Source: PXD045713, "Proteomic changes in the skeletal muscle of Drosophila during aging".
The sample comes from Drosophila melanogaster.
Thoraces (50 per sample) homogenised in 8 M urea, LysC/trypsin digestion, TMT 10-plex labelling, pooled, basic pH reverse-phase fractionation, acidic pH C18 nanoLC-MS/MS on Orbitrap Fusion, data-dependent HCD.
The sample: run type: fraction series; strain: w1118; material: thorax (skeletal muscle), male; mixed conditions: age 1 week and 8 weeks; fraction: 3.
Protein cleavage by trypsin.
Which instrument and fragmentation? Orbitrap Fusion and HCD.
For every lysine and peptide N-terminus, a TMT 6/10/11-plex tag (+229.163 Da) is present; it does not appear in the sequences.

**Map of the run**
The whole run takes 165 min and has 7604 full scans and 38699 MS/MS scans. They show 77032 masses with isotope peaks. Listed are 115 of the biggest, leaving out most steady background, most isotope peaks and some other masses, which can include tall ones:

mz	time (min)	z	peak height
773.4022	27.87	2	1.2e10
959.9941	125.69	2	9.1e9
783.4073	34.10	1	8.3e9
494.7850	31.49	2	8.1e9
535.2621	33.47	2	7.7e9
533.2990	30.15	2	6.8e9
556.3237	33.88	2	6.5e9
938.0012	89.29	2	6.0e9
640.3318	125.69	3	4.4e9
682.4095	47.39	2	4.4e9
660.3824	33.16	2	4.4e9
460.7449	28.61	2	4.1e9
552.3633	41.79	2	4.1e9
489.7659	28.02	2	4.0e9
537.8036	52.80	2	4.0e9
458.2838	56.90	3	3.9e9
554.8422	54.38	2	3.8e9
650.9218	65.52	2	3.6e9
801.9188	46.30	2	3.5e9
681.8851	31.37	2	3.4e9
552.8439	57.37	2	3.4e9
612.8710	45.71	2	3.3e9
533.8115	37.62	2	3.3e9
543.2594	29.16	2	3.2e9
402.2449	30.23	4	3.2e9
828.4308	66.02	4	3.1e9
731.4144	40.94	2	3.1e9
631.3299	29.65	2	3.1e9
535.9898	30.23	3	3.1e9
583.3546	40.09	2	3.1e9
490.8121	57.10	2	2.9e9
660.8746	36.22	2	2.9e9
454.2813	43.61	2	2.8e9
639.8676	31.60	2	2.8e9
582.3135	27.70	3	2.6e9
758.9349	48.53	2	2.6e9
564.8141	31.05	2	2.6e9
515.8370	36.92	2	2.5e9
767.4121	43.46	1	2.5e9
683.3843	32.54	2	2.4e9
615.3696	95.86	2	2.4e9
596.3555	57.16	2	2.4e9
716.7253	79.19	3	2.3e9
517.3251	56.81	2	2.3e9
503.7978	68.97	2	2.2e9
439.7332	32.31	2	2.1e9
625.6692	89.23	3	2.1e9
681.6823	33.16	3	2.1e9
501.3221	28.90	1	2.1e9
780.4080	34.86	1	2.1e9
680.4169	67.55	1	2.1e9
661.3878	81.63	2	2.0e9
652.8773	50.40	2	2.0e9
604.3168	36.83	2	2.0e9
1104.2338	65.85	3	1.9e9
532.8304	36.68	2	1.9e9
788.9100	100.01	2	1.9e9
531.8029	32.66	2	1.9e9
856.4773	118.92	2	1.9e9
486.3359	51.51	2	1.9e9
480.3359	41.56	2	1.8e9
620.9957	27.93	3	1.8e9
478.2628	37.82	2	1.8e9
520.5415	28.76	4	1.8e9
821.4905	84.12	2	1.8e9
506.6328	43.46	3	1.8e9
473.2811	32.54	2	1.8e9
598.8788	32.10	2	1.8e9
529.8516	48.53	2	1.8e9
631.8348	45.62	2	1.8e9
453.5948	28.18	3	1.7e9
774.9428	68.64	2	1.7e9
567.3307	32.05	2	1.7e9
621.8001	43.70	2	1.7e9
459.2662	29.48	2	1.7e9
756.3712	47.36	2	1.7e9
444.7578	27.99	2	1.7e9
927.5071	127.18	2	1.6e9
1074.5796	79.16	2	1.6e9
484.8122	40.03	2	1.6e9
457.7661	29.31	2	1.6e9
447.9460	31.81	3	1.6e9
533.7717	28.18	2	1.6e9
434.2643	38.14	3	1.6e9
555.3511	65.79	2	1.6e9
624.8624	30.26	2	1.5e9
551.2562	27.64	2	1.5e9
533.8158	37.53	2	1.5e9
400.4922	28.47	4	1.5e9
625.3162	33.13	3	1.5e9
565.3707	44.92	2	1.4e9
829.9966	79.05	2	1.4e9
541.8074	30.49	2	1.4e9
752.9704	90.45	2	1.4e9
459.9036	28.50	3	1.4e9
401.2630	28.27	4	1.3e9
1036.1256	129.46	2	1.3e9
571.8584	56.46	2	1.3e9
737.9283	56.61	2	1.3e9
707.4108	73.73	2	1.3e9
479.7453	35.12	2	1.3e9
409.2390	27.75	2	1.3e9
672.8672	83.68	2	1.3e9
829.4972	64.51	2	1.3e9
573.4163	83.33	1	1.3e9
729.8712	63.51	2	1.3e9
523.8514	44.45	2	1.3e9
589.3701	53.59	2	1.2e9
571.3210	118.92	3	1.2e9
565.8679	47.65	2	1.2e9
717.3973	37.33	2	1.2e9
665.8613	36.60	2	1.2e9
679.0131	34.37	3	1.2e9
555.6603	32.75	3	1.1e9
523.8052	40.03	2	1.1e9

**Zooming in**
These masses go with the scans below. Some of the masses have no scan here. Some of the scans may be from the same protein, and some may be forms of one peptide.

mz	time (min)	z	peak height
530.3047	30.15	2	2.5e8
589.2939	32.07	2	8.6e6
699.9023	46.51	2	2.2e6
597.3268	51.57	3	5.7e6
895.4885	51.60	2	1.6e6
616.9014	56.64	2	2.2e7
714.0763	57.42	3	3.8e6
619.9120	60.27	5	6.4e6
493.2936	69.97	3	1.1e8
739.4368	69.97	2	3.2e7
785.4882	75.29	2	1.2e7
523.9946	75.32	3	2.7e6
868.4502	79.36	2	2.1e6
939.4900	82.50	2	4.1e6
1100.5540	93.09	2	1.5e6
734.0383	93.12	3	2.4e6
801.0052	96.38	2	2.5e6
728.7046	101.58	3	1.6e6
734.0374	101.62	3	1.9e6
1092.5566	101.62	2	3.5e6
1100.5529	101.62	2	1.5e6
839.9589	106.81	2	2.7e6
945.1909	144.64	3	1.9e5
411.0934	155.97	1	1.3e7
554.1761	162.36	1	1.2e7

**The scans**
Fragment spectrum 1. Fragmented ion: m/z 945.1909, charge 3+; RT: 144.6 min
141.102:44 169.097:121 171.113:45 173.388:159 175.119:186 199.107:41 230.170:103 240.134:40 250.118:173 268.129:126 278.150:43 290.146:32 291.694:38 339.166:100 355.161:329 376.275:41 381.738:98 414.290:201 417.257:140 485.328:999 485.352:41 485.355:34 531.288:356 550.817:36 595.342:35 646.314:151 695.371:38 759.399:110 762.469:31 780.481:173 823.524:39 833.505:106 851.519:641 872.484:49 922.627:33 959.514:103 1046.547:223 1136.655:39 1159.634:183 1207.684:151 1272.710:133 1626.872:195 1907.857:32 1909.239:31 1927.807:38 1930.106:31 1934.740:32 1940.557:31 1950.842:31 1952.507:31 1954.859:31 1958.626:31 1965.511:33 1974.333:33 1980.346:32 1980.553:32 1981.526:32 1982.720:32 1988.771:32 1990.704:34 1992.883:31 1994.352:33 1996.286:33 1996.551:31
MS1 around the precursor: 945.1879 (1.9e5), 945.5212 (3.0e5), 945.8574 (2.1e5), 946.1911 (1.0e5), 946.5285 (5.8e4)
Fragment annotation: internal AP-CO = 141.102, internal AP = 169.097, internal PT-CO = 171.113, y1 = 175.119, internal PT = 199.107, whole tag = 230.170, internal AAP = 240.134, y2 = 290.146, internal PAAD = 355.161, b2 = 414.290, b3 = 485.328, y4 = 531.288, y5 = 646.314, y6 = 759.399, b6-H2O = 762.469, b6 = 780.481, a7 = 823.524, b7-H2O = 833.505, b7 = 851.519, y7 = 872.484, y8 = 959.514, y9 = 1046.547, b10 = 1136.655, y10 = 1159.634, b11 = 1207.684, y11 = 1272.710, y15 = 1626.872
ID: IAAPPTAPTSAPAADILSSILDLQDR
ID confidence: 99%
Not ruled out: none
Protein: PHD and RING finger domain-containing protein 1 (Dmel\CG2926, Q9VNE0)

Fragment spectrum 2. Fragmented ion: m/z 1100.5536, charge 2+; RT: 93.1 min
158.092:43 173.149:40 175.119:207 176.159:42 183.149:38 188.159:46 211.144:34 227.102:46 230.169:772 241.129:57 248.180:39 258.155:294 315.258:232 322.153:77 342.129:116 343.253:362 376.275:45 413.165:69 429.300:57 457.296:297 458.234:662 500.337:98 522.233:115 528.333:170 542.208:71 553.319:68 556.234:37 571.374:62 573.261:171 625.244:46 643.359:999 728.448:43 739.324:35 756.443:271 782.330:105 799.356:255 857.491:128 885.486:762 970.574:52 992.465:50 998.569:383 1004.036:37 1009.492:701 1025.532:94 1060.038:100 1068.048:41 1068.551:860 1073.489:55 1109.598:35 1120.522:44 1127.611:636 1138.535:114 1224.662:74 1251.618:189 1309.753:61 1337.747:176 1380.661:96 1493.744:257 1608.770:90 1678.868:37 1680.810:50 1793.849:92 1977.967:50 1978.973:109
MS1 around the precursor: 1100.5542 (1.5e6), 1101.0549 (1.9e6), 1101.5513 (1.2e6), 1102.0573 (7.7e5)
Fragment annotation: y1-NH3 = 158.092, y1 = 175.119, internal PL-CO = 183.149, internal PL = 211.144, internal EP = 227.102, whole tag = 230.169, y2-CH4SO = 258.155, a1 = 315.258, y2 = 322.153, internal PED = 342.129, b1 = 343.253, internal PEDA = 413.165, a2 = 429.300, b2 = 457.296, y4-CH4SO = 458.234, a3 = 500.337, y4 = 522.233, b3 = 528.333, internal PEDAE = 542.208, y5-CH4SO = 573.261, b4 = 643.359, a5 = 728.448, b5 = 756.443, y7-CH4SO = 799.356, a6 = 857.491, b6 = 885.486, a7 = 970.574, b7 = 998.569, y9-CH4SO = 1009.492, precursor-CH4SO++ = 1068.551, y9 = 1073.489, b8-H2O = 1109.598, b8 = 1127.611, y10-CH4SO = 1138.535, b9 = 1224.662, y11-CH4SO = 1251.618, a10 = 1309.753, b10 = 1337.747, y12-CH4SO = 1380.661, y13-CH4SO = 1493.744, y14-CH4SO = 1608.770, b13 = 1678.868, y16-CH4SO = 1793.849
ID: LNADLELEPLPEDAEM(ox)R
ID confidence: 99%
Not ruled out: none
Protein: RE58324p (anon-WO02059370.23, Q9VR30)

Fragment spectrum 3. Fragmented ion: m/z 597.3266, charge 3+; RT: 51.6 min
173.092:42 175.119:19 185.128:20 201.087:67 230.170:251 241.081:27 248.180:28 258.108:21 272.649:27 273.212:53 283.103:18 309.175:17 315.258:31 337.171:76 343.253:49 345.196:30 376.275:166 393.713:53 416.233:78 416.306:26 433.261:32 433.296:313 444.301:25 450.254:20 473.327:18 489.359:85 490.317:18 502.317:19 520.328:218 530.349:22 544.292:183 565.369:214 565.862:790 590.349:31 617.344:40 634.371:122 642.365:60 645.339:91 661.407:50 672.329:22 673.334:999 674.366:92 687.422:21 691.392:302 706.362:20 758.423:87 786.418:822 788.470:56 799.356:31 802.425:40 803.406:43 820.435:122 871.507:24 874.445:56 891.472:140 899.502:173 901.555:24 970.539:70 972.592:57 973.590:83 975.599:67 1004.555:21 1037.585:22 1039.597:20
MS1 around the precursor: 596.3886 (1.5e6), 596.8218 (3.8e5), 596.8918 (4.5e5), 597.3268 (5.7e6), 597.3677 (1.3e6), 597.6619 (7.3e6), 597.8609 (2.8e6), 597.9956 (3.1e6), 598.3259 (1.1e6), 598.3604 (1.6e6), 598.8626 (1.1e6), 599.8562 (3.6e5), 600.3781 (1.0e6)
Fragment annotation: internal AE-CO = 173.092, internal IA = 185.128, internal AE = 201.087, whole tag = 230.170, internal QE = 258.108, y4-NH3++ = 309.175, b1 = 345.196, y1 = 376.275, b2 = 416.233, y2 = 433.296, y3-H2O = 502.317, y3 = 520.328, b3 = 544.292, y4-NH3 = 617.344, y4 = 634.371, a4 = 645.339, b4 = 673.334, y5-NH3 = 674.366, y5 = 691.392, a5 = 758.423, b5 = 786.418, y6-H2O = 802.425, y6-NH3 = 803.406, y6 = 820.435, a6 = 871.507, y7-NH3 = 874.445, y7 = 891.472, b6 = 899.502, b7 = 970.539, y8 = 1004.555
ID: DAQELIAEGNSGK
ID confidence: 99%
Not ruled out: none
Protein: Ribosome quality control complex subunit NEMF homolog (Clbn, Q9VBX1)

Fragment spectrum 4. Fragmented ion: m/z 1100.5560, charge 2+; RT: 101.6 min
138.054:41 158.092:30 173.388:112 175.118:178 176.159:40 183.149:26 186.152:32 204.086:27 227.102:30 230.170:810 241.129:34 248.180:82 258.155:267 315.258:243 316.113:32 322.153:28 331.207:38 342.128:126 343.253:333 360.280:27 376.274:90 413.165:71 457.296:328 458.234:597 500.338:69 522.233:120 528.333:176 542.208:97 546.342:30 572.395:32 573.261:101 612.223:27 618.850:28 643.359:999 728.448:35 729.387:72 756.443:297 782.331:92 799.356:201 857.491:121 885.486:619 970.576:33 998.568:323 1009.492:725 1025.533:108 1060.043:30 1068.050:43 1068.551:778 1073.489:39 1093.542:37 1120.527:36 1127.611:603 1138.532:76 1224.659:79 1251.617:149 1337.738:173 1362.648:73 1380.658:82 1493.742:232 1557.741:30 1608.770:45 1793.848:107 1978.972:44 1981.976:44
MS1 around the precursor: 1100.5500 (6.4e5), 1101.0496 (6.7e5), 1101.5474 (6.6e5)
The same precursor as scan 2, but 8 min later. Shared peaks include scan 2's b7, b8, b9, b10, y1, y2, y4 and y9.
Fragment annotation: y1-NH3 = 158.092, y1 = 175.118, internal EP = 227.102, whole tag = 230.170, y2-CH4SO = 258.155, a1 = 315.258, internal EDA = 316.113, y2 = 322.153, internal PED = 342.128, b1 = 343.253, internal PEDA = 413.165, b2 = 457.296, y4-CH4SO = 458.234, a3 = 500.338, y4 = 522.233, b3 = 528.333, internal PEDAE = 542.208, y5-CH4SO = 573.261, b4 = 643.359, a5 = 728.448, b5 = 756.443, y7-CH4SO = 799.356, a6 = 857.491, b6 = 885.486, a7 = 970.576, b7 = 998.568, y9-CH4SO = 1009.492, precursor-CH4SO++ = 1068.551, y9 = 1073.489, b8 = 1127.611, y10-CH4SO = 1138.532, b9 = 1224.659, y11-CH4SO = 1251.617, b10 = 1337.738, y12-CH4SO = 1380.658, y13-CH4SO = 1493.742, y13 = 1557.741, y14-CH4SO = 1608.770, y16-CH4SO = 1793.848
ID: LNADLELEPLPEDAEM(ox)R
ID confidence: 99%
Not ruled out: none
Protein: RE58324p (anon-WO02059370.23, Q9VR30)

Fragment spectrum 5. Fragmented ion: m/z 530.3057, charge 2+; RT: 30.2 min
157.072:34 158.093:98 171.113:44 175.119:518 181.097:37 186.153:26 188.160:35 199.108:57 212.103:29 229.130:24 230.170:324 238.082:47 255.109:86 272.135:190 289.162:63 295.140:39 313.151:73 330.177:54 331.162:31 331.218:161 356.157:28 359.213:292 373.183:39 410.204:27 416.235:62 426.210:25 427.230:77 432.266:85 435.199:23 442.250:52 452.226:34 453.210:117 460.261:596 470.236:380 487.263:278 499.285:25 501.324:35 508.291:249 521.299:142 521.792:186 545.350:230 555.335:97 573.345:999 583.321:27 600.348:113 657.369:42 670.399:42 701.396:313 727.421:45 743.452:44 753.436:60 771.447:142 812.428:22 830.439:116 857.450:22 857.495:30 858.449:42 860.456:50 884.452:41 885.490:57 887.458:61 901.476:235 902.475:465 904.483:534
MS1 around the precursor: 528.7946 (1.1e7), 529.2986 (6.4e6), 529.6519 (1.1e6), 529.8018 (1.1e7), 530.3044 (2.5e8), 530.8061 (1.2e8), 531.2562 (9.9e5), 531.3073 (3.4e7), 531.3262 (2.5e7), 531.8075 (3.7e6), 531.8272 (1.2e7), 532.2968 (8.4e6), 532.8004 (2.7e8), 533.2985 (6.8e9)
Fragment annotation: y1-NH3 = 158.093, internal PT-CO = 171.113, y1 = 175.119, internal PT-H2O = 181.097, internal PT = 199.108, whole tag = 230.170, y2-NH3 = 272.135, y2 = 289.162, internal PTN-H2O = 295.140, internal PTN = 313.151, a1 = 331.218, b1 = 359.213, y3-NH3 = 373.183, a2 = 432.266, b2-H2O = 442.250, b2 = 460.261, y4-NH3 = 470.236, y4 = 487.263, precursor-H2O++ = 521.299, precursor-NH3++ = 521.792, a3 = 545.350, b3-H2O = 555.335, b3 = 573.345, y5-NH3 = 583.321, y5 = 600.348, b4 = 670.399, y6 = 701.396, a5 = 743.452, b5-H2O = 753.436, b5 = 771.447, a6 = 857.495, b6 = 885.490
ID: ETLPTNR
ID confidence: 90%
Not ruled out: none
Protein: Staphylococcal nuclease domain-containing protein 1 (Tudor-SN, Q9W0S7)

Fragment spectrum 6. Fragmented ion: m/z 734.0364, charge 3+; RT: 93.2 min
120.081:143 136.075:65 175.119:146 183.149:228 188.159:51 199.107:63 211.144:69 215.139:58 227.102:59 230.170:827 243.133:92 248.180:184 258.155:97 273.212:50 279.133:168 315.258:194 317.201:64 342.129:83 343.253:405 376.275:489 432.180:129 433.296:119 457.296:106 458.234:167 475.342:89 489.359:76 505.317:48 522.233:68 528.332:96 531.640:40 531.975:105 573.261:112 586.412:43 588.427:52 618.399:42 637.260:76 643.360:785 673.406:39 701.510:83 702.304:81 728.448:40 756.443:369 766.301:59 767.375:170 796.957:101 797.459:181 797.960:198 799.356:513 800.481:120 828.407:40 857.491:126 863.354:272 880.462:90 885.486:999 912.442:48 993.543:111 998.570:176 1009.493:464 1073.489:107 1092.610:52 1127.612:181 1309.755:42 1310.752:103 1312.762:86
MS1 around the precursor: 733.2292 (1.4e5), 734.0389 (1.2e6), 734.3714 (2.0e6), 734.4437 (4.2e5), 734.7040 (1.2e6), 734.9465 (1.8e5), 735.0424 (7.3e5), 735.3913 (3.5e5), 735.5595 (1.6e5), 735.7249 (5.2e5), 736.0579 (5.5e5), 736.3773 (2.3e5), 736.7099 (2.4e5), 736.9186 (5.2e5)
Same neutral mass as scan 2, at another charge and at about the same time. The peaks in common include that scan's b4, b5, b6, b7, b8, y1, y4 and y9.
Fragment annotation: y1 = 175.119, whole tag = 230.170, y2-CH4SO = 258.155, a1 = 315.258, internal PED = 342.129, b1 = 343.253, y7++ = 432.180, b2 = 457.296, y4-CH4SO = 458.234, y4 = 522.233, b3 = 528.332, y5-CH4SO = 573.261, y5 = 637.260, b4 = 643.360, y6-CH4SO = 702.304, a5 = 728.448, b5 = 756.443, y6 = 766.301, y7-CH4SO = 799.356, a6 = 857.491, y7 = 863.354, b6 = 885.486, y8-CH4SO = 912.442, b7 = 998.570, y9-CH4SO = 1009.493, y9 = 1073.489, b8 = 1127.612
ID: LNADLELEPLPEDAEM(ox)R
ID confidence: 99%
Not ruled out: none
Protein: RE58324p (anon-WO02059370.23, Q9VR30)
Probable co-eluting peptide: SFSTDLLVK/2 at m/z 734.44, with y1 = 376.275, y2 = 475.342, y3 = 588.427, y4 = 701.510, b5 = 767.375, b6 = 880.462, b7 = 993.543, b8 = 1092.610

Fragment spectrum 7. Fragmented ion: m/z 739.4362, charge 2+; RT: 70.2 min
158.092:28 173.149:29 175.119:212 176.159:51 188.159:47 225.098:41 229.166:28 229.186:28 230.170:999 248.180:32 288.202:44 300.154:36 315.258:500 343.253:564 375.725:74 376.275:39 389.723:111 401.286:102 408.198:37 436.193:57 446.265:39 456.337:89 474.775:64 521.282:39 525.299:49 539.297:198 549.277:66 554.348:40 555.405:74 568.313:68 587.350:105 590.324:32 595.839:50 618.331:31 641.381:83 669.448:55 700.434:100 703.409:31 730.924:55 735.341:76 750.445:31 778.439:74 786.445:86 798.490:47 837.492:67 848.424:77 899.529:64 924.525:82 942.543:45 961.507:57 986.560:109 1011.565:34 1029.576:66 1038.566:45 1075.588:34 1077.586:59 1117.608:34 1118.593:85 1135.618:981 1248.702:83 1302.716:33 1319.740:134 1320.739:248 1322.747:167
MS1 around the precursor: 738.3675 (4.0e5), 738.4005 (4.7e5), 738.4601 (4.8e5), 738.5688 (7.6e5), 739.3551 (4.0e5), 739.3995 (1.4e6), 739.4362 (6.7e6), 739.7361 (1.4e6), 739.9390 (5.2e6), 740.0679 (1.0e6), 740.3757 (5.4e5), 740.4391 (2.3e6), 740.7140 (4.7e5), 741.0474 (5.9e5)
Fragment annotation: y1-NH3 = 158.092, y1 = 175.119, internal SH = 225.098, whole tag = 230.170, y2 = 288.202, internal LGE = 300.154, a1 = 315.258, b1 = 343.253, b5++ = 389.723, y3 = 401.286, internal PNSH = 436.193, b6++ = 446.265, b7++ = 474.775, b8++ = 539.297, internal PNSHL = 549.277, b3 = 554.348, y10++ = 568.313, y5 = 587.350, b9++ = 595.839, b4 = 641.381, y6 = 700.434, precursor-NH3++ = 730.924, a5 = 750.445, b5 = 778.439, y7 = 837.492, y8 = 924.525, y9 = 1038.566, b8 = 1077.586, y10-H2O = 1117.608, y10-NH3 = 1118.593, y10 = 1135.618
ID: LPNSHLGELLR
ID confidence: 99%
Not ruled out: none
Protein: OCIA domain-containing protein 1 (asrij, Q9W1X9)

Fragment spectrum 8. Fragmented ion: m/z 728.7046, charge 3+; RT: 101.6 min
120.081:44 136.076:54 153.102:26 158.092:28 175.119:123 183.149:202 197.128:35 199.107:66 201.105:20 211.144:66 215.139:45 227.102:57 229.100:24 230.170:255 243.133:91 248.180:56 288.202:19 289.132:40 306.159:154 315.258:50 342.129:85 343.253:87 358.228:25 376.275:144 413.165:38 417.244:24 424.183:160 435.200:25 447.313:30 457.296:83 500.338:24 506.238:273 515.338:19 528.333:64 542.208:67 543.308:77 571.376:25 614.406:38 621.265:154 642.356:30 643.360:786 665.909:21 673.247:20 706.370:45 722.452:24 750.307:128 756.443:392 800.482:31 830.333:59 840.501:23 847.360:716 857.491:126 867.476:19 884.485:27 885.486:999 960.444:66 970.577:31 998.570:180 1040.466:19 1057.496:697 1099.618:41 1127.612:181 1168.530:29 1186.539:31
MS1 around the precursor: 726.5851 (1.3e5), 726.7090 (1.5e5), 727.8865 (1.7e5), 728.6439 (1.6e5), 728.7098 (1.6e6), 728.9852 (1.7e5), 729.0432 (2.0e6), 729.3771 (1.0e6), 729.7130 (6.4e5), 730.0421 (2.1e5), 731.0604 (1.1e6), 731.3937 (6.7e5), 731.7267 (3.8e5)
Compared with scan 6, the neutral mass is about 16.00 Da lighter. The peaks in common include scan 6's b2, b3, b4, b5, b6, b7, b8 and y1. Shifted by that mass, divided by the ion's charge: that scan's y4 to 506.238, y5 to 621.265, y6 to 750.307, y7 to 847.360, y7++ to 424.183.
Fragment annotation: y1-NH3 = 158.092, y1 = 175.119, internal PL-CO = 183.149, internal EP-CO = 199.107, internal PL = 211.144, internal LE-CO = 215.139, internal EP = 227.102, whole tag = 230.170, internal LE = 243.133, y2-NH3 = 289.132, y2 = 306.159, a1 = 315.258, internal PED = 342.129, b1 = 343.253, internal PEDA = 413.165, y7++ = 424.183, y3 = 435.200, b2 = 457.296, a3 = 500.338, y4 = 506.238, b3 = 528.333, internal PEDAE = 542.208, y5 = 621.265, b4 = 643.360, internal PEDAEM = 673.247, y6 = 750.307, b5 = 756.443, y7-NH3 = 830.333, y7 = 847.360, a6 = 857.491, b6-H2O = 867.476, b6 = 885.486, y8 = 960.444, a7 = 970.577, b7 = 998.570, y9-NH3 = 1040.466, y9 = 1057.496, a8 = 1099.618, b8 = 1127.612, y10-H2O = 1168.530, y10 = 1186.539
ID: LNADLELEPLPEDAEMR
ID confidence: 99%
Not ruled out: none
Protein: RE58324p (anon-WO02059370.23, Q9VR30)

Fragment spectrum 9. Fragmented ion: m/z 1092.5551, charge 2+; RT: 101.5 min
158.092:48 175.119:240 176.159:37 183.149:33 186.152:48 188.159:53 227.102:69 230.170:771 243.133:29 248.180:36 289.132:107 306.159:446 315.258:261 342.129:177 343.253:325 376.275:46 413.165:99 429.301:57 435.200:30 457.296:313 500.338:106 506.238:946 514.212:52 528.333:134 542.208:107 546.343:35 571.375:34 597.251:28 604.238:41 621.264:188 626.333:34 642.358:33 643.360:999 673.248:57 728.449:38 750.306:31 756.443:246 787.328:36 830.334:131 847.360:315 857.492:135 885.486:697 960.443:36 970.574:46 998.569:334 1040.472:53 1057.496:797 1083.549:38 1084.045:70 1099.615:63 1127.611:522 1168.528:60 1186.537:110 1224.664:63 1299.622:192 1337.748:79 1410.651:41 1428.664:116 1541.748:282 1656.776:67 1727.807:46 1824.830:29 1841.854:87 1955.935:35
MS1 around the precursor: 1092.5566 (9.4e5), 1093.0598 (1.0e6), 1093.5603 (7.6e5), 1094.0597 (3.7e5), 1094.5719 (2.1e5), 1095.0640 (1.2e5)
The same neutral mass as scan 8, in a different charge state and at about the same time. The peaks in common include scan 8's y3, y4, y5, y6, y7, y8, y9 and y10.
Fragment annotation: y1-NH3 = 158.092, y1 = 175.119, internal EP = 227.102, whole tag = 230.170, internal LE = 243.133, y2-NH3 = 289.132, y2 = 306.159, a1 = 315.258, internal PED = 342.129, b1 = 343.253, internal PEDA = 413.165, a2 = 429.301, y3 = 435.200, b2 = 457.296, a3 = 500.338, y4 = 506.238, b3 = 528.333, internal PEDAE = 542.208, y5-NH3 = 604.238, y5 = 621.264, b4-NH3 = 626.333, b4 = 643.360, internal PEDAEM = 673.248, a5 = 728.449, y6 = 750.306, b5 = 756.443, y7-NH3 = 830.334, y7 = 847.360, a6 = 857.492, b6 = 885.486, y8 = 960.443, a7 = 970.574, b7 = 998.569, y9-NH3 = 1040.472, y9 = 1057.496, precursor-H2O++ = 1083.549, precursor-NH3++ = 1084.045, a8 = 1099.615, b8 = 1127.611, y10-H2O = 1168.528, y10 = 1186.537, b9 = 1224.664, y11 = 1299.622, b10 = 1337.748, y12-H2O = 1410.651, y12 = 1428.664, y13 = 1541.748, y14 = 1656.776, y15 = 1727.807, y16-NH3 = 1824.830, y16 = 1841.854
ID: LNADLELEPLPEDAEMR
ID confidence: 99%
Not ruled out: none
Protein: RE58324p (anon-WO02059370.23, Q9VR30)

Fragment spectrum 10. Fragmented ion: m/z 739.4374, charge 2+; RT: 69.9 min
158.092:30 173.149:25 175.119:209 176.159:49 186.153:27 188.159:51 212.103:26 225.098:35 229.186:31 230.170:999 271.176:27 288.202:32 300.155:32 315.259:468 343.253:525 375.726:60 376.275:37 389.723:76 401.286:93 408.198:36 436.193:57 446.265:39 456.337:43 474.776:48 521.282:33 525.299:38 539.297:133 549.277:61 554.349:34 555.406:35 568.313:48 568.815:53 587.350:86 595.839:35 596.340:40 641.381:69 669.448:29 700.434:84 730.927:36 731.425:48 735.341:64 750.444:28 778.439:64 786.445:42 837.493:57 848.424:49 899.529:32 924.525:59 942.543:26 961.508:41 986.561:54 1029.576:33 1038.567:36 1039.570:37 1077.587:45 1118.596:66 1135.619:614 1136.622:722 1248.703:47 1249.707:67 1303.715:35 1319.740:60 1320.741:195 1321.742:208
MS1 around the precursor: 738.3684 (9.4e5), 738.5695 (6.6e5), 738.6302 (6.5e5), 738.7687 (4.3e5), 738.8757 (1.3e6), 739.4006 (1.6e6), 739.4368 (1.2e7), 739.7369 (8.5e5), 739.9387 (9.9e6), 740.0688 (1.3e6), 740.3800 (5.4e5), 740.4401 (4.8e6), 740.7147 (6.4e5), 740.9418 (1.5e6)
The same precursor as scan 7 and at about the same time. Shared peaks include scan 7's y3, y5, y6, y7, y8, y9, y10 and y10++.
Fragment annotation: y1-NH3 = 158.092, y1 = 175.119, internal PN = 212.103, internal SH = 225.098, whole tag = 230.170, y2-NH3 = 271.176, y2 = 288.202, internal LGE = 300.155, a1 = 315.259, b1 = 343.253, b5++ = 389.723, y3 = 401.286, internal PNSH = 436.193, b6++ = 446.265, b7++ = 474.776, b8++ = 539.297, internal PNSHL = 549.277, b3 = 554.349, y10++ = 568.313, y10++ 13C = 568.815, y5 = 587.350, b9++ = 595.839, b9++ 13C = 596.340, b4 = 641.381, y6 = 700.434, precursor-NH3++ = 730.927, precursor-NH3++ 13C = 731.425, a5 = 750.444, b5 = 778.439, y7 = 837.493, y8 = 924.525, y9 = 1038.567, y9 13C = 1039.570, b8 = 1077.587, y10-NH3 = 1118.596, y10 = 1135.619, y10 13C = 1136.622
ID: LPNSHLGELLR
ID confidence: 99%
Not ruled out: none
Protein: OCIA domain-containing protein 1 (asrij, Q9W1X9)

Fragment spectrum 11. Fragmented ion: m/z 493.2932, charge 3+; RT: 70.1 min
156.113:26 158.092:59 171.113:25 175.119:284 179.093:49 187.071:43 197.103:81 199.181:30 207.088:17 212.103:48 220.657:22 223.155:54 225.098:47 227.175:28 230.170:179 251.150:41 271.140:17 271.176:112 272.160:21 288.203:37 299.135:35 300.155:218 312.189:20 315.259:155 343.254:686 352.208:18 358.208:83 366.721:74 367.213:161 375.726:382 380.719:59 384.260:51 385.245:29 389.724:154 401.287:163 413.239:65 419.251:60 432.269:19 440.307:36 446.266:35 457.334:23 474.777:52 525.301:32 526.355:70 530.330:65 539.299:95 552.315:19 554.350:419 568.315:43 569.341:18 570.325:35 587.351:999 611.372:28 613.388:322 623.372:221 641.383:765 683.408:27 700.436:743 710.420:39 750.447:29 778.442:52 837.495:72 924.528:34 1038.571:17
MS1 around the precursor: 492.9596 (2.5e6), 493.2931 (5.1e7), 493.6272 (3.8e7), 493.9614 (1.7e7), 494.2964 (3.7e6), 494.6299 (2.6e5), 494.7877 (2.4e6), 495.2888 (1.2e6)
The same neutral mass as scan 7, in a different charge state and at about the same time. The peaks in common include scan 7's y2, y3, y5, y6, y7, y8, y9 and y10++.
Fragment annotation: y1-NH3 = 158.092, internal LG = 171.113, y1 = 175.119, internal GE = 187.071, internal SH-CO = 197.103, internal LL-CO = 199.181, internal SH-H2O = 207.088, internal PN = 212.103, internal HL-CO = 223.155, internal SH = 225.098, internal LL = 227.175, whole tag = 230.170, internal HL = 251.150, y2-NH3 = 271.176, y2 = 288.203, internal PNS = 299.135, internal LGE = 300.155, a1 = 315.259, b1 = 343.254, b5-H2O++ = 380.719, y3-NH3 = 384.260, b5++ = 389.724, y3 = 401.287, internal LGEL = 413.239, y7++ = 419.251, b2 = 440.307, b6++ = 446.266, b7++ = 474.777, a3 = 526.355, y4 = 530.330, b8++ = 539.299, b3 = 554.350, y10++ = 568.315, y5-H2O = 569.341, y5-NH3 = 570.325, y5 = 587.351, a4 = 613.388, b4-H2O = 623.372, b4 = 641.383, y6-NH3 = 683.408, y6 = 700.436, a5 = 750.447, b5 = 778.442, y7 = 837.495, y8 = 924.528, y9 = 1038.571
ID: LPNSHLGELLR
ID confidence: 99%
Not ruled out: none
Protein: OCIA domain-containing protein 1 (asrij, Q9W1X9)

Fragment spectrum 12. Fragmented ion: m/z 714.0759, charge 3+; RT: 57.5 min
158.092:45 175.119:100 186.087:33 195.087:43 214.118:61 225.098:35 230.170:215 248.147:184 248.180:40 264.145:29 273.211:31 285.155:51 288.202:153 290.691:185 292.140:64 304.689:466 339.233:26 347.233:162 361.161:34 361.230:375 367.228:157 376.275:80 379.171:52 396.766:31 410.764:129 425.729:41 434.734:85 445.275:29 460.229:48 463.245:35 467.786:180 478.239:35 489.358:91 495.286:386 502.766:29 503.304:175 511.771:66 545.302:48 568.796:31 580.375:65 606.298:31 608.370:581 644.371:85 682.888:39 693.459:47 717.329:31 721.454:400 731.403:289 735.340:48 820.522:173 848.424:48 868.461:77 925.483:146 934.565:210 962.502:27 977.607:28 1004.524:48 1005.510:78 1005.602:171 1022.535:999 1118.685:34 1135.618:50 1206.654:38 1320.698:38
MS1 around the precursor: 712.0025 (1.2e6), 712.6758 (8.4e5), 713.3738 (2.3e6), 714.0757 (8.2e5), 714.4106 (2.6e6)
Fragment annotation: y1-NH3 = 158.092, y1 = 175.119, internal NA = 186.087, internal GH = 195.087, internal VN = 214.118, internal HS = 225.098, whole tag = 230.170, b2++ = 248.147, internal VNA = 285.155, y2 = 288.202, internal PGH = 292.140, b3++ = 304.689, a1 = 339.233, b4++ = 361.230, b1 = 367.228, internal PGHS = 379.171, b5++ = 410.764, y7-H2O++ = 425.729, y7++ = 434.734, y8++ = 463.245, b6++ = 467.786, internal PGHSV = 478.239, b2 = 495.286, y9-H2O++ = 502.766, b7++ = 503.304, y9++ = 511.771, y4 = 545.302, a3 = 580.375, internal PGHSVQ = 606.298, b3 = 608.370, y5 = 644.371, a4 = 693.459, b4 = 721.454, y6 = 731.403, b5 = 820.522, y7 = 868.461, y8 = 925.483, b6 = 934.565, a7 = 977.607, y9-H2O = 1004.524, y9-NH3 = 1005.510, b7 = 1005.602, y9 = 1022.535, b8 = 1118.685, y10 = 1135.618, y11 = 1206.654, y12 = 1320.698
ID: HQLIVNALPGHSVQELR
ID confidence: 99%
Not ruled out: none
Protein: ubiquitinyl hydrolase 1 (Otud6, Q8MRW3)

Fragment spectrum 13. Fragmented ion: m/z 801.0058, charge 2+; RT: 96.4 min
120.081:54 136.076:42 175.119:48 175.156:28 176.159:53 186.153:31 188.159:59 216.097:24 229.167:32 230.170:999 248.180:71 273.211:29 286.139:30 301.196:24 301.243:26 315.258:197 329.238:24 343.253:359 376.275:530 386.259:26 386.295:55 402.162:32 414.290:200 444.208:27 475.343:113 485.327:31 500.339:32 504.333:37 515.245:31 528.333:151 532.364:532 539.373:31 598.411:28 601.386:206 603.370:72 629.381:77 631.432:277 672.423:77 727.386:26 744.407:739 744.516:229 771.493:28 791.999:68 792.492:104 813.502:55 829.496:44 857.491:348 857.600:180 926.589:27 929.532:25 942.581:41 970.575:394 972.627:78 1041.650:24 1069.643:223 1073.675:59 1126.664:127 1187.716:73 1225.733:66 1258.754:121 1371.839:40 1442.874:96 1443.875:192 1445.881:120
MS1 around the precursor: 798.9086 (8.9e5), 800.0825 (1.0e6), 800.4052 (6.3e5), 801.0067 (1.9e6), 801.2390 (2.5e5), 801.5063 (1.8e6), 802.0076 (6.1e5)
Fragment annotation: internal NT = 216.097, whole tag = 230.170, a1 = 315.258, b1 = 343.253, y1 = 376.275, a2 = 386.295, internal ANTD = 402.162, b2 = 414.290, internal NTDI = 444.208, y2 = 475.343, a3 = 500.339, b3 = 528.333, y3 = 532.364, a4 = 601.386, b4 = 629.381, y4 = 631.432, b5-NH3 = 727.386, b5 = 744.407, y5 = 744.516, precursor-H2O++ = 791.999, precursor-NH3++ = 792.492, a6 = 829.496, b6 = 857.491, y6 = 857.600, a7 = 942.581, b7 = 970.575, y7 = 972.627, a8 = 1041.650, b8 = 1069.643, y8 = 1073.675, b9 = 1126.664, y9 = 1187.716, b10 = 1225.733, y10 = 1258.754
ID: LANTDILVGVK
ID confidence: 99%
Not ruled out: none
Protein: Ribosomal RNA-processing protein 42 (Rrp42, Q29QQ9)

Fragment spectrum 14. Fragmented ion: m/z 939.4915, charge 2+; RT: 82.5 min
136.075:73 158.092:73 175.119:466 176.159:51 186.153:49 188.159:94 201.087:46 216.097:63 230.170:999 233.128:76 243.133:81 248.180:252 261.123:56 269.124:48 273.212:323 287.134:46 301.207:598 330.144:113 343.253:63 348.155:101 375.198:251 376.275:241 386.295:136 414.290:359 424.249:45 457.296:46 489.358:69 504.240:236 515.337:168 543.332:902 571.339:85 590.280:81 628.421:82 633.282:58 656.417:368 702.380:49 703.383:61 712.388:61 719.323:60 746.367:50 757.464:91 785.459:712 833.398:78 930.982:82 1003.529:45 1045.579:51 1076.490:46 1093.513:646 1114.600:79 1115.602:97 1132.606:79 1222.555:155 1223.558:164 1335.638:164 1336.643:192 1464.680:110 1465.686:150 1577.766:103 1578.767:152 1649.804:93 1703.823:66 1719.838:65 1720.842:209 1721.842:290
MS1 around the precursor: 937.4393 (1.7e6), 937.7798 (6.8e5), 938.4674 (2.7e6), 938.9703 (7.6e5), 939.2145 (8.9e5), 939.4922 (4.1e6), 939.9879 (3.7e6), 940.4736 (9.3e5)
Fragment annotation: immonium Y = 136.075, y1-NH3 = 158.092, y1 = 175.119, internal EA = 201.087, whole tag = 230.170, internal PY-CO = 233.128, internal LE = 243.133, internal PY = 261.123, a1 = 273.212, y2-NH3 = 287.134, b1 = 301.207, internal PYS-H2O = 330.144, internal PYS = 348.155, y3 = 375.198, a2 = 386.295, b2 = 414.290, y4 = 504.240, a3 = 515.337, b3 = 543.332, internal PYSIE = 590.280, a4 = 628.421, y5 = 633.282, b4 = 656.417, internal PYSIEE = 719.323, y6 = 746.367, a5 = 757.464, b5 = 785.459, y7 = 833.398, b7 = 1045.579, y9-NH3 = 1076.490, y9 = 1093.513, b8-H2O = 1114.600, b8-H2O 13C = 1115.602, b8 = 1132.606, y10 = 1222.555, y10 13C = 1223.558, y11 = 1335.638, y11 13C = 1336.643, y12 = 1464.680, y12 13C = 1465.686, y13 = 1577.766, y13 13C = 1578.767
ID: ALEIEPYSIEEAER
ID confidence: 99%
Not ruled out: none
Protein: Zinc finger protein 593 homolog (CG3224, Q9W3Y0)

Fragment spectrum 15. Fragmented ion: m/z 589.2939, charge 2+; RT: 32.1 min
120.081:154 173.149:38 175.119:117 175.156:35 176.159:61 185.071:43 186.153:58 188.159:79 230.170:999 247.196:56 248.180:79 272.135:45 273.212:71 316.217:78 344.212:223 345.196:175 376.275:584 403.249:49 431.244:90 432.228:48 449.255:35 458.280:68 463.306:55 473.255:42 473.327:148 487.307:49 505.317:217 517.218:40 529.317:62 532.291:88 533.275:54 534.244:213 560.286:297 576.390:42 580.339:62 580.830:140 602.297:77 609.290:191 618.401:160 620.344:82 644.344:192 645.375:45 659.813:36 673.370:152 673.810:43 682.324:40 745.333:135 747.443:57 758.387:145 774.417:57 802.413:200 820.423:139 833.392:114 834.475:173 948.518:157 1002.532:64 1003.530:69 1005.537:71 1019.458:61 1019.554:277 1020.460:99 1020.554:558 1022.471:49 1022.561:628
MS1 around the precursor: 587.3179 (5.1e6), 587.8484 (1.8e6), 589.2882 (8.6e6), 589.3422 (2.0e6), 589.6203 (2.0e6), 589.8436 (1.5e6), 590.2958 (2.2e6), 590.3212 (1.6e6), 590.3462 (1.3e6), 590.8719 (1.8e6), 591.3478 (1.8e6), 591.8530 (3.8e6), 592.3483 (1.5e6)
Fragment annotation: y1 = 175.119, whole tag = 230.170, y2-NH3 = 272.135, b1 = 345.196, b2 = 458.280, y4-NH3 = 517.218, b3 = 529.317, y4 = 534.244, b4 = 644.344, b5 = 758.387, y7 = 833.392
ID: DLADNMNR
ID confidence: 80%
Not ruled out: another sequence or form [20%]
Protein: Vacuolar protein sorting-associated protein 28 homolog (Vps28, Q9V359), if the peptide is right

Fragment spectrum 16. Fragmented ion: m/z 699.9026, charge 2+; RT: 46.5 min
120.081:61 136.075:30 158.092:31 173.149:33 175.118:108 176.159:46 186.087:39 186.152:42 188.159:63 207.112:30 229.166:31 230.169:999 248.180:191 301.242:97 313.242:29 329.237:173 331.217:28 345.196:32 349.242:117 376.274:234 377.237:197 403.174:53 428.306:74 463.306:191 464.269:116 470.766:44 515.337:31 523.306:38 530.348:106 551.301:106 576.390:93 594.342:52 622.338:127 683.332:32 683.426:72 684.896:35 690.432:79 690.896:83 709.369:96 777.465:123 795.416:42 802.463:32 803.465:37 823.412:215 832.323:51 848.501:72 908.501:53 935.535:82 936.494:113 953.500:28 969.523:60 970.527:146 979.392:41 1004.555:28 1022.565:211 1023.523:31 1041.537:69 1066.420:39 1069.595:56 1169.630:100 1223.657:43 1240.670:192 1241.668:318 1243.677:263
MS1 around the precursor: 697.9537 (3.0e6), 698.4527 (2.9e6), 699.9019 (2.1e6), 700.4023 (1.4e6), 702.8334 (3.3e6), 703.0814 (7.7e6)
Fragment annotation: immonium F = 120.081, whole tag = 230.169, a1 = 349.242, y1 = 376.274, b1 = 377.237, y2 = 463.306, b2 = 464.269, a3 = 523.306, b3 = 551.301, y3 = 576.390, a4 = 594.342, b4 = 622.338, y4 = 690.432, precursor-H2O++ = 690.896, b5 = 709.369, y5 = 777.465, a6 = 795.416, b6 = 823.412, y6 = 848.501, a7 = 908.501, y7 = 935.535, b7 = 936.494, y8-H2O = 1004.555, y8 = 1022.565, b8 = 1023.523
ID: FSSASNLSK
ID confidence: 99%
Not ruled out: none
Protein: Zinc finger 30C (zf30C, O44122)

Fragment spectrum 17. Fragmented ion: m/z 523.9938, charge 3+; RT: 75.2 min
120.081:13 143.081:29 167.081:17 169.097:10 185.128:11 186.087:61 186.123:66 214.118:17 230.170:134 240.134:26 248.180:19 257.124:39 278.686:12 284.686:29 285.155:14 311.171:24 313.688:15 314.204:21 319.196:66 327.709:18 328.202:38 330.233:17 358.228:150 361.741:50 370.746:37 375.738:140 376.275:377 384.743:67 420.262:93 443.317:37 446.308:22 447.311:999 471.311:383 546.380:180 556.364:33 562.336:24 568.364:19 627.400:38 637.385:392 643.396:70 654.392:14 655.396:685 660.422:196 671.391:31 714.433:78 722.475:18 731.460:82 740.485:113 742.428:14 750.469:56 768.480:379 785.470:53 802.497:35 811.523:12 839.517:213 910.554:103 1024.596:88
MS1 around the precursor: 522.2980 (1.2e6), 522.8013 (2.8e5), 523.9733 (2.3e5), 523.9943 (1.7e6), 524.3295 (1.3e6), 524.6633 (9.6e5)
Fragment annotation: internal AA = 143.081, internal IA = 185.128, internal AN = 186.087, internal NV-CO = 186.123, internal NV = 214.118, whole tag = 230.170, internal AAN = 257.124, internal ANV = 285.155, a1 = 330.233, b1 = 358.228, y1 = 376.275, a2 = 443.317, y2 = 447.311, b2 = 471.311, y3 = 546.380, b3 = 568.364, a4 = 627.400, b4-H2O = 637.385, y4-NH3 = 643.396, b4 = 655.396, y4 = 660.422, y5-NH3 = 714.433, y5 = 731.460, a5 = 740.485, b5-H2O = 750.469, b5 = 768.480, y6-NH3 = 785.470, y6 = 802.497, a6 = 811.523, b6 = 839.517, b7 = 910.554, b8 = 1024.596
ID: QLPSIAANVAK
ID confidence: 99%
Not ruled out: none
Protein: GH15759p (sxe2, Q9VEY9)

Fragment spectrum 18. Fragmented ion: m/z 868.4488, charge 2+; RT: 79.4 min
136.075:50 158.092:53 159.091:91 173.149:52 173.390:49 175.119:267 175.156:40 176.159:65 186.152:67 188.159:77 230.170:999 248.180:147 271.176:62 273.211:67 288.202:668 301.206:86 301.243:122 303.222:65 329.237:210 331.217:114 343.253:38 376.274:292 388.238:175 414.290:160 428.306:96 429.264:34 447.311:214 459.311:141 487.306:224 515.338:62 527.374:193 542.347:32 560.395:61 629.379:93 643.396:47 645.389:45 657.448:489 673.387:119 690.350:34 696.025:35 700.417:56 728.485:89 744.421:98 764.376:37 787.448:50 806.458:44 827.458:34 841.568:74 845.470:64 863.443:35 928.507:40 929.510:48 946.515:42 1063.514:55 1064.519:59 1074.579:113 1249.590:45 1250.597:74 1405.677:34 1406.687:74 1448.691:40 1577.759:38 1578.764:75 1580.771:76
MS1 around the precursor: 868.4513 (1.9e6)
Fragment annotation: y1-NH3 = 158.092, immonium W = 159.091, y1 = 175.119, whole tag = 230.170, y2-NH3 = 271.176, y2 = 288.202, a1 = 303.222, b1 = 331.217, b2 = 388.238, a3 = 459.311, b3 = 487.306, a4 = 645.389, b4 = 673.387, b5 = 744.421, b6-H2O = 827.458, b6 = 845.470, b7-H2O = 928.507, b7-H2O 13C = 929.510, b7 = 946.515, y9 = 1063.514, y9 13C = 1064.519, y10 = 1249.590, y12 = 1405.677, b11 = 1448.691
ID: TGVWATTWNSDIR
ID confidence: 99%
Not ruled out: none
Protein: WD repeat-containing protein 48 homolog (Uaf1, Q1LZ08)

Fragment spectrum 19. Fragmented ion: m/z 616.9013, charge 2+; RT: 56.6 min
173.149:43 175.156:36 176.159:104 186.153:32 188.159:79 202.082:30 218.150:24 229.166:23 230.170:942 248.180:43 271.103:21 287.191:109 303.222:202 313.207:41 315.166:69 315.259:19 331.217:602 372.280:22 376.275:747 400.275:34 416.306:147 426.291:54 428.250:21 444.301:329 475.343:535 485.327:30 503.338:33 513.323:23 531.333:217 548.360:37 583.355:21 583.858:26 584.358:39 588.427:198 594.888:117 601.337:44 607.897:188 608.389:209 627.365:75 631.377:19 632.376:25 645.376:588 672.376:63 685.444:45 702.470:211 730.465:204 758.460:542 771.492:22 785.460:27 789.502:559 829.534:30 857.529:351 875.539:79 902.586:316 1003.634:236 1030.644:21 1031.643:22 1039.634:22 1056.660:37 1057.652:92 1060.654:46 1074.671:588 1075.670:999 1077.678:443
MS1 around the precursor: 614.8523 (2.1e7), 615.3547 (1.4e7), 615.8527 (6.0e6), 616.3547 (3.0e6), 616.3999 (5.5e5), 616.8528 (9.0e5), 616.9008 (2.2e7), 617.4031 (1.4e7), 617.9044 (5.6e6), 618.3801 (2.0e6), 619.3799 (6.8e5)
Fragment annotation: internal SN = 202.082, whole tag = 230.170, a1 = 303.222, internal ISN = 315.166, b1 = 331.217, y1 = 376.275, a2 = 416.306, b2-H2O = 426.291, internal ISNI = 428.250, b2 = 444.301, y2 = 475.343, a3 = 503.338, b3-H2O = 513.323, b3 = 531.333, y3 = 588.427, precursor-H2O++ = 607.897, precursor-NH3++ = 608.389, b4-H2O = 627.365, b4 = 645.376, y4-NH3 = 685.444, y4 = 702.470, a5 = 730.465, b5 = 758.460, y5-H2O = 771.492, y5 = 789.502, a6 = 829.534, b6 = 857.529, y6 = 902.586
ID: TISNIVK
ID confidence: 99%
Not ruled out: none
Protein: Ribosome quality control complex subunit NEMF homolog (Clbn, Q9VBX1)

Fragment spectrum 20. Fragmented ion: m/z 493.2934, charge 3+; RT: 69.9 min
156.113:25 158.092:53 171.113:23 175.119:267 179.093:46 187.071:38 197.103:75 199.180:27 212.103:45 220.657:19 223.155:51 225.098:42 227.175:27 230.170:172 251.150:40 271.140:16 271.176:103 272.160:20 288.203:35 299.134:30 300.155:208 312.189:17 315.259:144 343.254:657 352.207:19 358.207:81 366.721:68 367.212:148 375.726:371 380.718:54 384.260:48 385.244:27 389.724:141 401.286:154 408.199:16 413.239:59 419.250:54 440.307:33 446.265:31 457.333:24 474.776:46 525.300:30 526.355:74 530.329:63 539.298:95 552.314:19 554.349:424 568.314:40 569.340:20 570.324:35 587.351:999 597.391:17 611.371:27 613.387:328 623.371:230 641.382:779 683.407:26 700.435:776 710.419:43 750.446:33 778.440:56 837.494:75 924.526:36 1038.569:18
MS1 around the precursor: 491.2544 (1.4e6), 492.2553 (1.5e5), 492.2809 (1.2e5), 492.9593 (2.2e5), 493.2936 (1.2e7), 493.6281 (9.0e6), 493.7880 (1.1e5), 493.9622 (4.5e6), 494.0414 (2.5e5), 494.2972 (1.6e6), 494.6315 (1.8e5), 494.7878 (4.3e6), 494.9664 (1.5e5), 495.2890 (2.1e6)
The same neutral mass as scan 7, at another charge and at about the same time. Shared peaks include scan 7's y2, y3, y5, y6, y7, y8, y9 and y10++.
Fragment annotation: y1-NH3 = 158.092, internal LG = 171.113, y1 = 175.119, internal GE = 187.071, internal SH-CO = 197.103, internal LL-CO = 199.180, internal PN = 212.103, internal HL-CO = 223.155, internal SH = 225.098, internal LL = 227.175, whole tag = 230.170, internal HL = 251.150, y2-NH3 = 271.176, y2 = 288.203, internal PNS = 299.134, internal LGE = 300.155, a1 = 315.259, b1 = 343.254, b5-H2O++ = 380.718, y3-NH3 = 384.260, b5++ = 389.724, y3 = 401.286, internal LGEL = 413.239, y7++ = 419.250, b2 = 440.307, b6++ = 446.265, b7++ = 474.776, a3 = 526.355, y4 = 530.329, b8++ = 539.298, b3 = 554.349, y10++ = 568.314, y5-H2O = 569.340, y5-NH3 = 570.324, y5 = 587.351, a4 = 613.387, b4-H2O = 623.371, b4 = 641.382, y6-NH3 = 683.407, y6 = 700.435, a5 = 750.446, b5 = 778.440, y7 = 837.494, y8 = 924.526, y9 = 1038.569
ID: LPNSHLGELLR
ID confidence: 99%
Not ruled out: none
Protein: OCIA domain-containing protein 1 (asrij, Q9W1X9)

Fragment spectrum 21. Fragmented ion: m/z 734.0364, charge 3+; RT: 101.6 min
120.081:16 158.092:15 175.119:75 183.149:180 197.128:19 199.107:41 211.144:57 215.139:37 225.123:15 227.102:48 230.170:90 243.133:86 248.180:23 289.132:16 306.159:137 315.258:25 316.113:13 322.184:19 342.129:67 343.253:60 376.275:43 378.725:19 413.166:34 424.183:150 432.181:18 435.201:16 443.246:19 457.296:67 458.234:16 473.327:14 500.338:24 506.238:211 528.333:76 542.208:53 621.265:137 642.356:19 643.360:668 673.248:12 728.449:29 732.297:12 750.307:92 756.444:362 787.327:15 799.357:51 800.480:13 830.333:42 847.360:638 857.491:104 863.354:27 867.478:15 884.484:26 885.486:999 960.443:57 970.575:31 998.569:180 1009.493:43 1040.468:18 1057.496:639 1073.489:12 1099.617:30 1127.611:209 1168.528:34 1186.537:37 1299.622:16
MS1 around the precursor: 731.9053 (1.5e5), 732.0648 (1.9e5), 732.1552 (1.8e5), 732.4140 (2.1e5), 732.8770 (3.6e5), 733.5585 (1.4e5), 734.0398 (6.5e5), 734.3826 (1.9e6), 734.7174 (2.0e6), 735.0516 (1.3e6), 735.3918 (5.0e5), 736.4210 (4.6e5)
The same precursor as scan 6, but 8 min later. A modification may sit on another residue here, which would move the fragments between the two sites. Recurring here: that scan's b3, b4, b5, b6, b7, b8, y1 and y9.
Fragment annotation: y1-NH3 = 158.092, y1 = 175.119, internal LP-CO = 183.149, internal PE-CO = 199.107, internal LP = 211.144, internal LE-CO = 215.139, internal LE-H2O = 225.123, internal PE = 227.102, whole tag = 230.170, internal LE = 243.133, y2-NH3 = 289.132, y2 = 306.159, a1 = 315.258, internal EDA = 316.113, internal PED = 342.129, b1 = 343.253, internal PEDA = 413.166, y7++ = 424.183, y3 = 435.201, b2 = 457.296, a3 = 500.338, y4 = 506.238, b3 = 528.333, internal PEDAE = 542.208, y5 = 621.265, b4 = 643.360, internal PEDAEM = 673.248, a5 = 728.449, y6-H2O = 732.297, y6 = 750.307, b5 = 756.444, y7-NH3 = 830.333, y7 = 847.360, a6 = 857.491, b6-H2O = 867.478, b6 = 885.486, y8 = 960.443, a7 = 970.575, b7 = 998.569, y9 = 1073.489, a8 = 1099.617, b8 = 1127.611
ID: LNADLELEP(ox)LPEDAEMR
ID confidence: 99%
Not ruled out: none
Protein: RE58324p (anon-WO02059370.23, Q9VR30)

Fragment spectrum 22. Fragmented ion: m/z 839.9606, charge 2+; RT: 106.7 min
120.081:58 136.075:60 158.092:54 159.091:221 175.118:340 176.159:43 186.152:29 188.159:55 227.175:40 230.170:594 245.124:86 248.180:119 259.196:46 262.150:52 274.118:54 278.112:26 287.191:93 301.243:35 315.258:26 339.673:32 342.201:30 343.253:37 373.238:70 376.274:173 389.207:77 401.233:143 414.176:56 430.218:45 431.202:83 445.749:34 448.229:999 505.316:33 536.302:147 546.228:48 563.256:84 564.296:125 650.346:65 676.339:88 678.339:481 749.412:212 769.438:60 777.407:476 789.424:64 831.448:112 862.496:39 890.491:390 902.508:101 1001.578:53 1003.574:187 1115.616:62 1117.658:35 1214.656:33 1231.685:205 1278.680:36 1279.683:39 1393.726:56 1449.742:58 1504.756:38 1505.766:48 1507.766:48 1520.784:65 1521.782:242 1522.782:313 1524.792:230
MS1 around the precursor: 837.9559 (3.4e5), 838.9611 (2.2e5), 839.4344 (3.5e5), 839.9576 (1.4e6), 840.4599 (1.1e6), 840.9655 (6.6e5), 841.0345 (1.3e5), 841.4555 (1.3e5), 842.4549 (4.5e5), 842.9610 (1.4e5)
Fragment annotation: immonium Y = 136.075, y1-NH3 = 158.092, immonium W = 159.091, y1 = 175.118, internal II = 227.175, whole tag = 230.170, y2-NH3 = 245.124, a1 = 259.196, y2 = 262.150, internal WS = 274.118, internal NY = 278.112, b1 = 287.191, internal ILD = 342.201, a2 = 373.238, b2 = 401.233, y3-H2O = 430.218, y3-NH3 = 431.202, y3 = 448.229, a3 = 536.302, y4-NH3 = 546.228, y4 = 563.256, b3 = 564.296, a4 = 650.346, y5 = 676.339, b4 = 678.339, a5 = 749.412, b5 = 777.407, y6 = 789.424, precursor-NH3++ = 831.448, a6 = 862.496, b6 = 890.491, y7 = 902.508, y8 = 1001.578, b7 = 1003.574, y9 = 1115.616, b9-NH3 = 1214.656, b9 = 1231.685, y10 = 1278.680, y10 13C = 1279.683
ID: GNYNVIILDWSR
ID confidence: 99%
Not ruled out: none
Protein: GH15759p (sxe2, Q9VEY9)

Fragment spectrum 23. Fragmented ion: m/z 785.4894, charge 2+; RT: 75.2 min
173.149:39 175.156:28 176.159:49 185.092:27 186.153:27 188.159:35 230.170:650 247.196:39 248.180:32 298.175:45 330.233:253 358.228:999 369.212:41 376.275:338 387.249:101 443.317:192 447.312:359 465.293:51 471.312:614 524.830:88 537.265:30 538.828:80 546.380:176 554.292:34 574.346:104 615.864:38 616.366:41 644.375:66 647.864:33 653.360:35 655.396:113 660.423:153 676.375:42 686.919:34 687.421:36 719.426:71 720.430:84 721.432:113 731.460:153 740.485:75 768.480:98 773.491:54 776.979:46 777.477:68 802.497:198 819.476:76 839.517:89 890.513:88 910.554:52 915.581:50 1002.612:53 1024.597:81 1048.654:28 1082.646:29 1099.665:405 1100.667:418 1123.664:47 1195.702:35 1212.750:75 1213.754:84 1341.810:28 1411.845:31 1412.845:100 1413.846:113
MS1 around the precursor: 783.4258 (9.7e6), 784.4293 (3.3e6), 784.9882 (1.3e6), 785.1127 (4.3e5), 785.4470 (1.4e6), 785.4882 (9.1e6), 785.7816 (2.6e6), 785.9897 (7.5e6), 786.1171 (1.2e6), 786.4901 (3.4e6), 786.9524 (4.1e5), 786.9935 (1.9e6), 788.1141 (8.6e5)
The same neutral mass as scan 17, at another charge and at about the same time. Recurring here: scan 17's b7, b8, y1, y2, y3, y4, y5 and y6.
Fragment annotation: internal PS = 185.092, whole tag = 230.170, internal LPS = 298.175, a1 = 330.233, b1 = 358.228, internal PSIA = 369.212, y1 = 376.275, a2 = 443.317, y2 = 447.312, b2 = 471.312, y3 = 546.380, internal PSIAAN = 554.292, b4 = 655.396, y4 = 660.423, y5 = 731.460, a5 = 740.485, b5 = 768.480, precursor-NH3++ = 776.979, precursor-NH3++ 13C = 777.477, y6 = 802.497, b6 = 839.517, b7 = 910.554, y7 = 915.581, y8 = 1002.612, b8 = 1024.597, y9-NH3 = 1082.646, y9 = 1099.665, y9 13C = 1100.667, b9 = 1123.664, y10 = 1212.750, y10 13C = 1213.754
ID: QLPSIAANVAK
ID confidence: 99%
Not ruled out: none
Protein: GH15759p (sxe2, Q9VEY9)

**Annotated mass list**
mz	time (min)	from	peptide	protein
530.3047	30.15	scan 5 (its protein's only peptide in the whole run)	ETLPTNR	Tudor-SN (rests on one peptide)
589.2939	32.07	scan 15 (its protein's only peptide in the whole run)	DLADNMNR (uncertain)	Vps28, if the peptide is right (rests on one peptide)
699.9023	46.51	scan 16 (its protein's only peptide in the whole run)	FSSASNLSK	zf30C (rests on one peptide)
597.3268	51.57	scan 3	DAQELIAEGNSGK	Clbn
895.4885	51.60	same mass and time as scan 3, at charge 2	DAQELIAEGNSGK	Clbn
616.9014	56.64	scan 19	TISNIVK	Clbn
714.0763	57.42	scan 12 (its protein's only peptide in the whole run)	HQLIVNALPGHSVQELR	Otud6 (rests on one peptide)
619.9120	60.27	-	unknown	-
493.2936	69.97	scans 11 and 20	LPNSHLGELLR	asrij
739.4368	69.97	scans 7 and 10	LPNSHLGELLR	asrij
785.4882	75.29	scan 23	QLPSIAANVAK	sxe2
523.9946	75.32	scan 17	QLPSIAANVAK	sxe2
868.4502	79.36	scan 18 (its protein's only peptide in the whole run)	TGVWATTWNSDIR	Uaf1 (rests on one peptide)
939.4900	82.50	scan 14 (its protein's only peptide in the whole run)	ALEIEPYSIEEAER	CG3224 (rests on one peptide)
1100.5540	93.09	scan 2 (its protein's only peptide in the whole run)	LNADLELEPLPEDAEM(ox)R	RE58324p (Q9VR30) (rests on one peptide)
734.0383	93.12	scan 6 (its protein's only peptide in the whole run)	LNADLELEPLPEDAEM(ox)R	RE58324p (Q9VR30) (rests on one peptide)
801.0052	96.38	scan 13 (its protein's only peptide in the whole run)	LANTDILVGVK	Rrp42 (rests on one peptide)
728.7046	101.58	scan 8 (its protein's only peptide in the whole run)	LNADLELEPLPEDAEMR	RE58324p (Q9VR30) (rests on one peptide)
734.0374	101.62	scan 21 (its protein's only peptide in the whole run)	LNADLELEP(ox)LPEDAEMR	RE58324p (Q9VR30) (rests on one peptide)
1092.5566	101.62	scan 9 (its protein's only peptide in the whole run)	LNADLELEPLPEDAEMR	RE58324p (Q9VR30) (rests on one peptide)
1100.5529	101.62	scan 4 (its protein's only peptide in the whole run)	LNADLELEPLPEDAEM(ox)R	RE58324p (Q9VR30) (rests on one peptide)
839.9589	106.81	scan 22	GNYNVIILDWSR	sxe2
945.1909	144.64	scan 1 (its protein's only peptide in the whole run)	IAAPPTAPTSAPAADILSSILDLQDR	PHD and RING finger domain-containing protein 1 (Q9VNE0) (rests on one peptide)
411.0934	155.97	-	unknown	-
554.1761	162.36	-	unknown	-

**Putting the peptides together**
- Scans 3 and 19: 2 peptides of Ribosome quality control complex subunit NEMF homolog (Clbn, Q9VBX1). These scans cover residues 263-275 and 513-519 of its 992 residues.
- Scans 17, 22 and 23: 2 peptides of GH15759p (sxe2, Q9VEY9). These scans cover residues 133-144 and 157-167 of its 387 residues.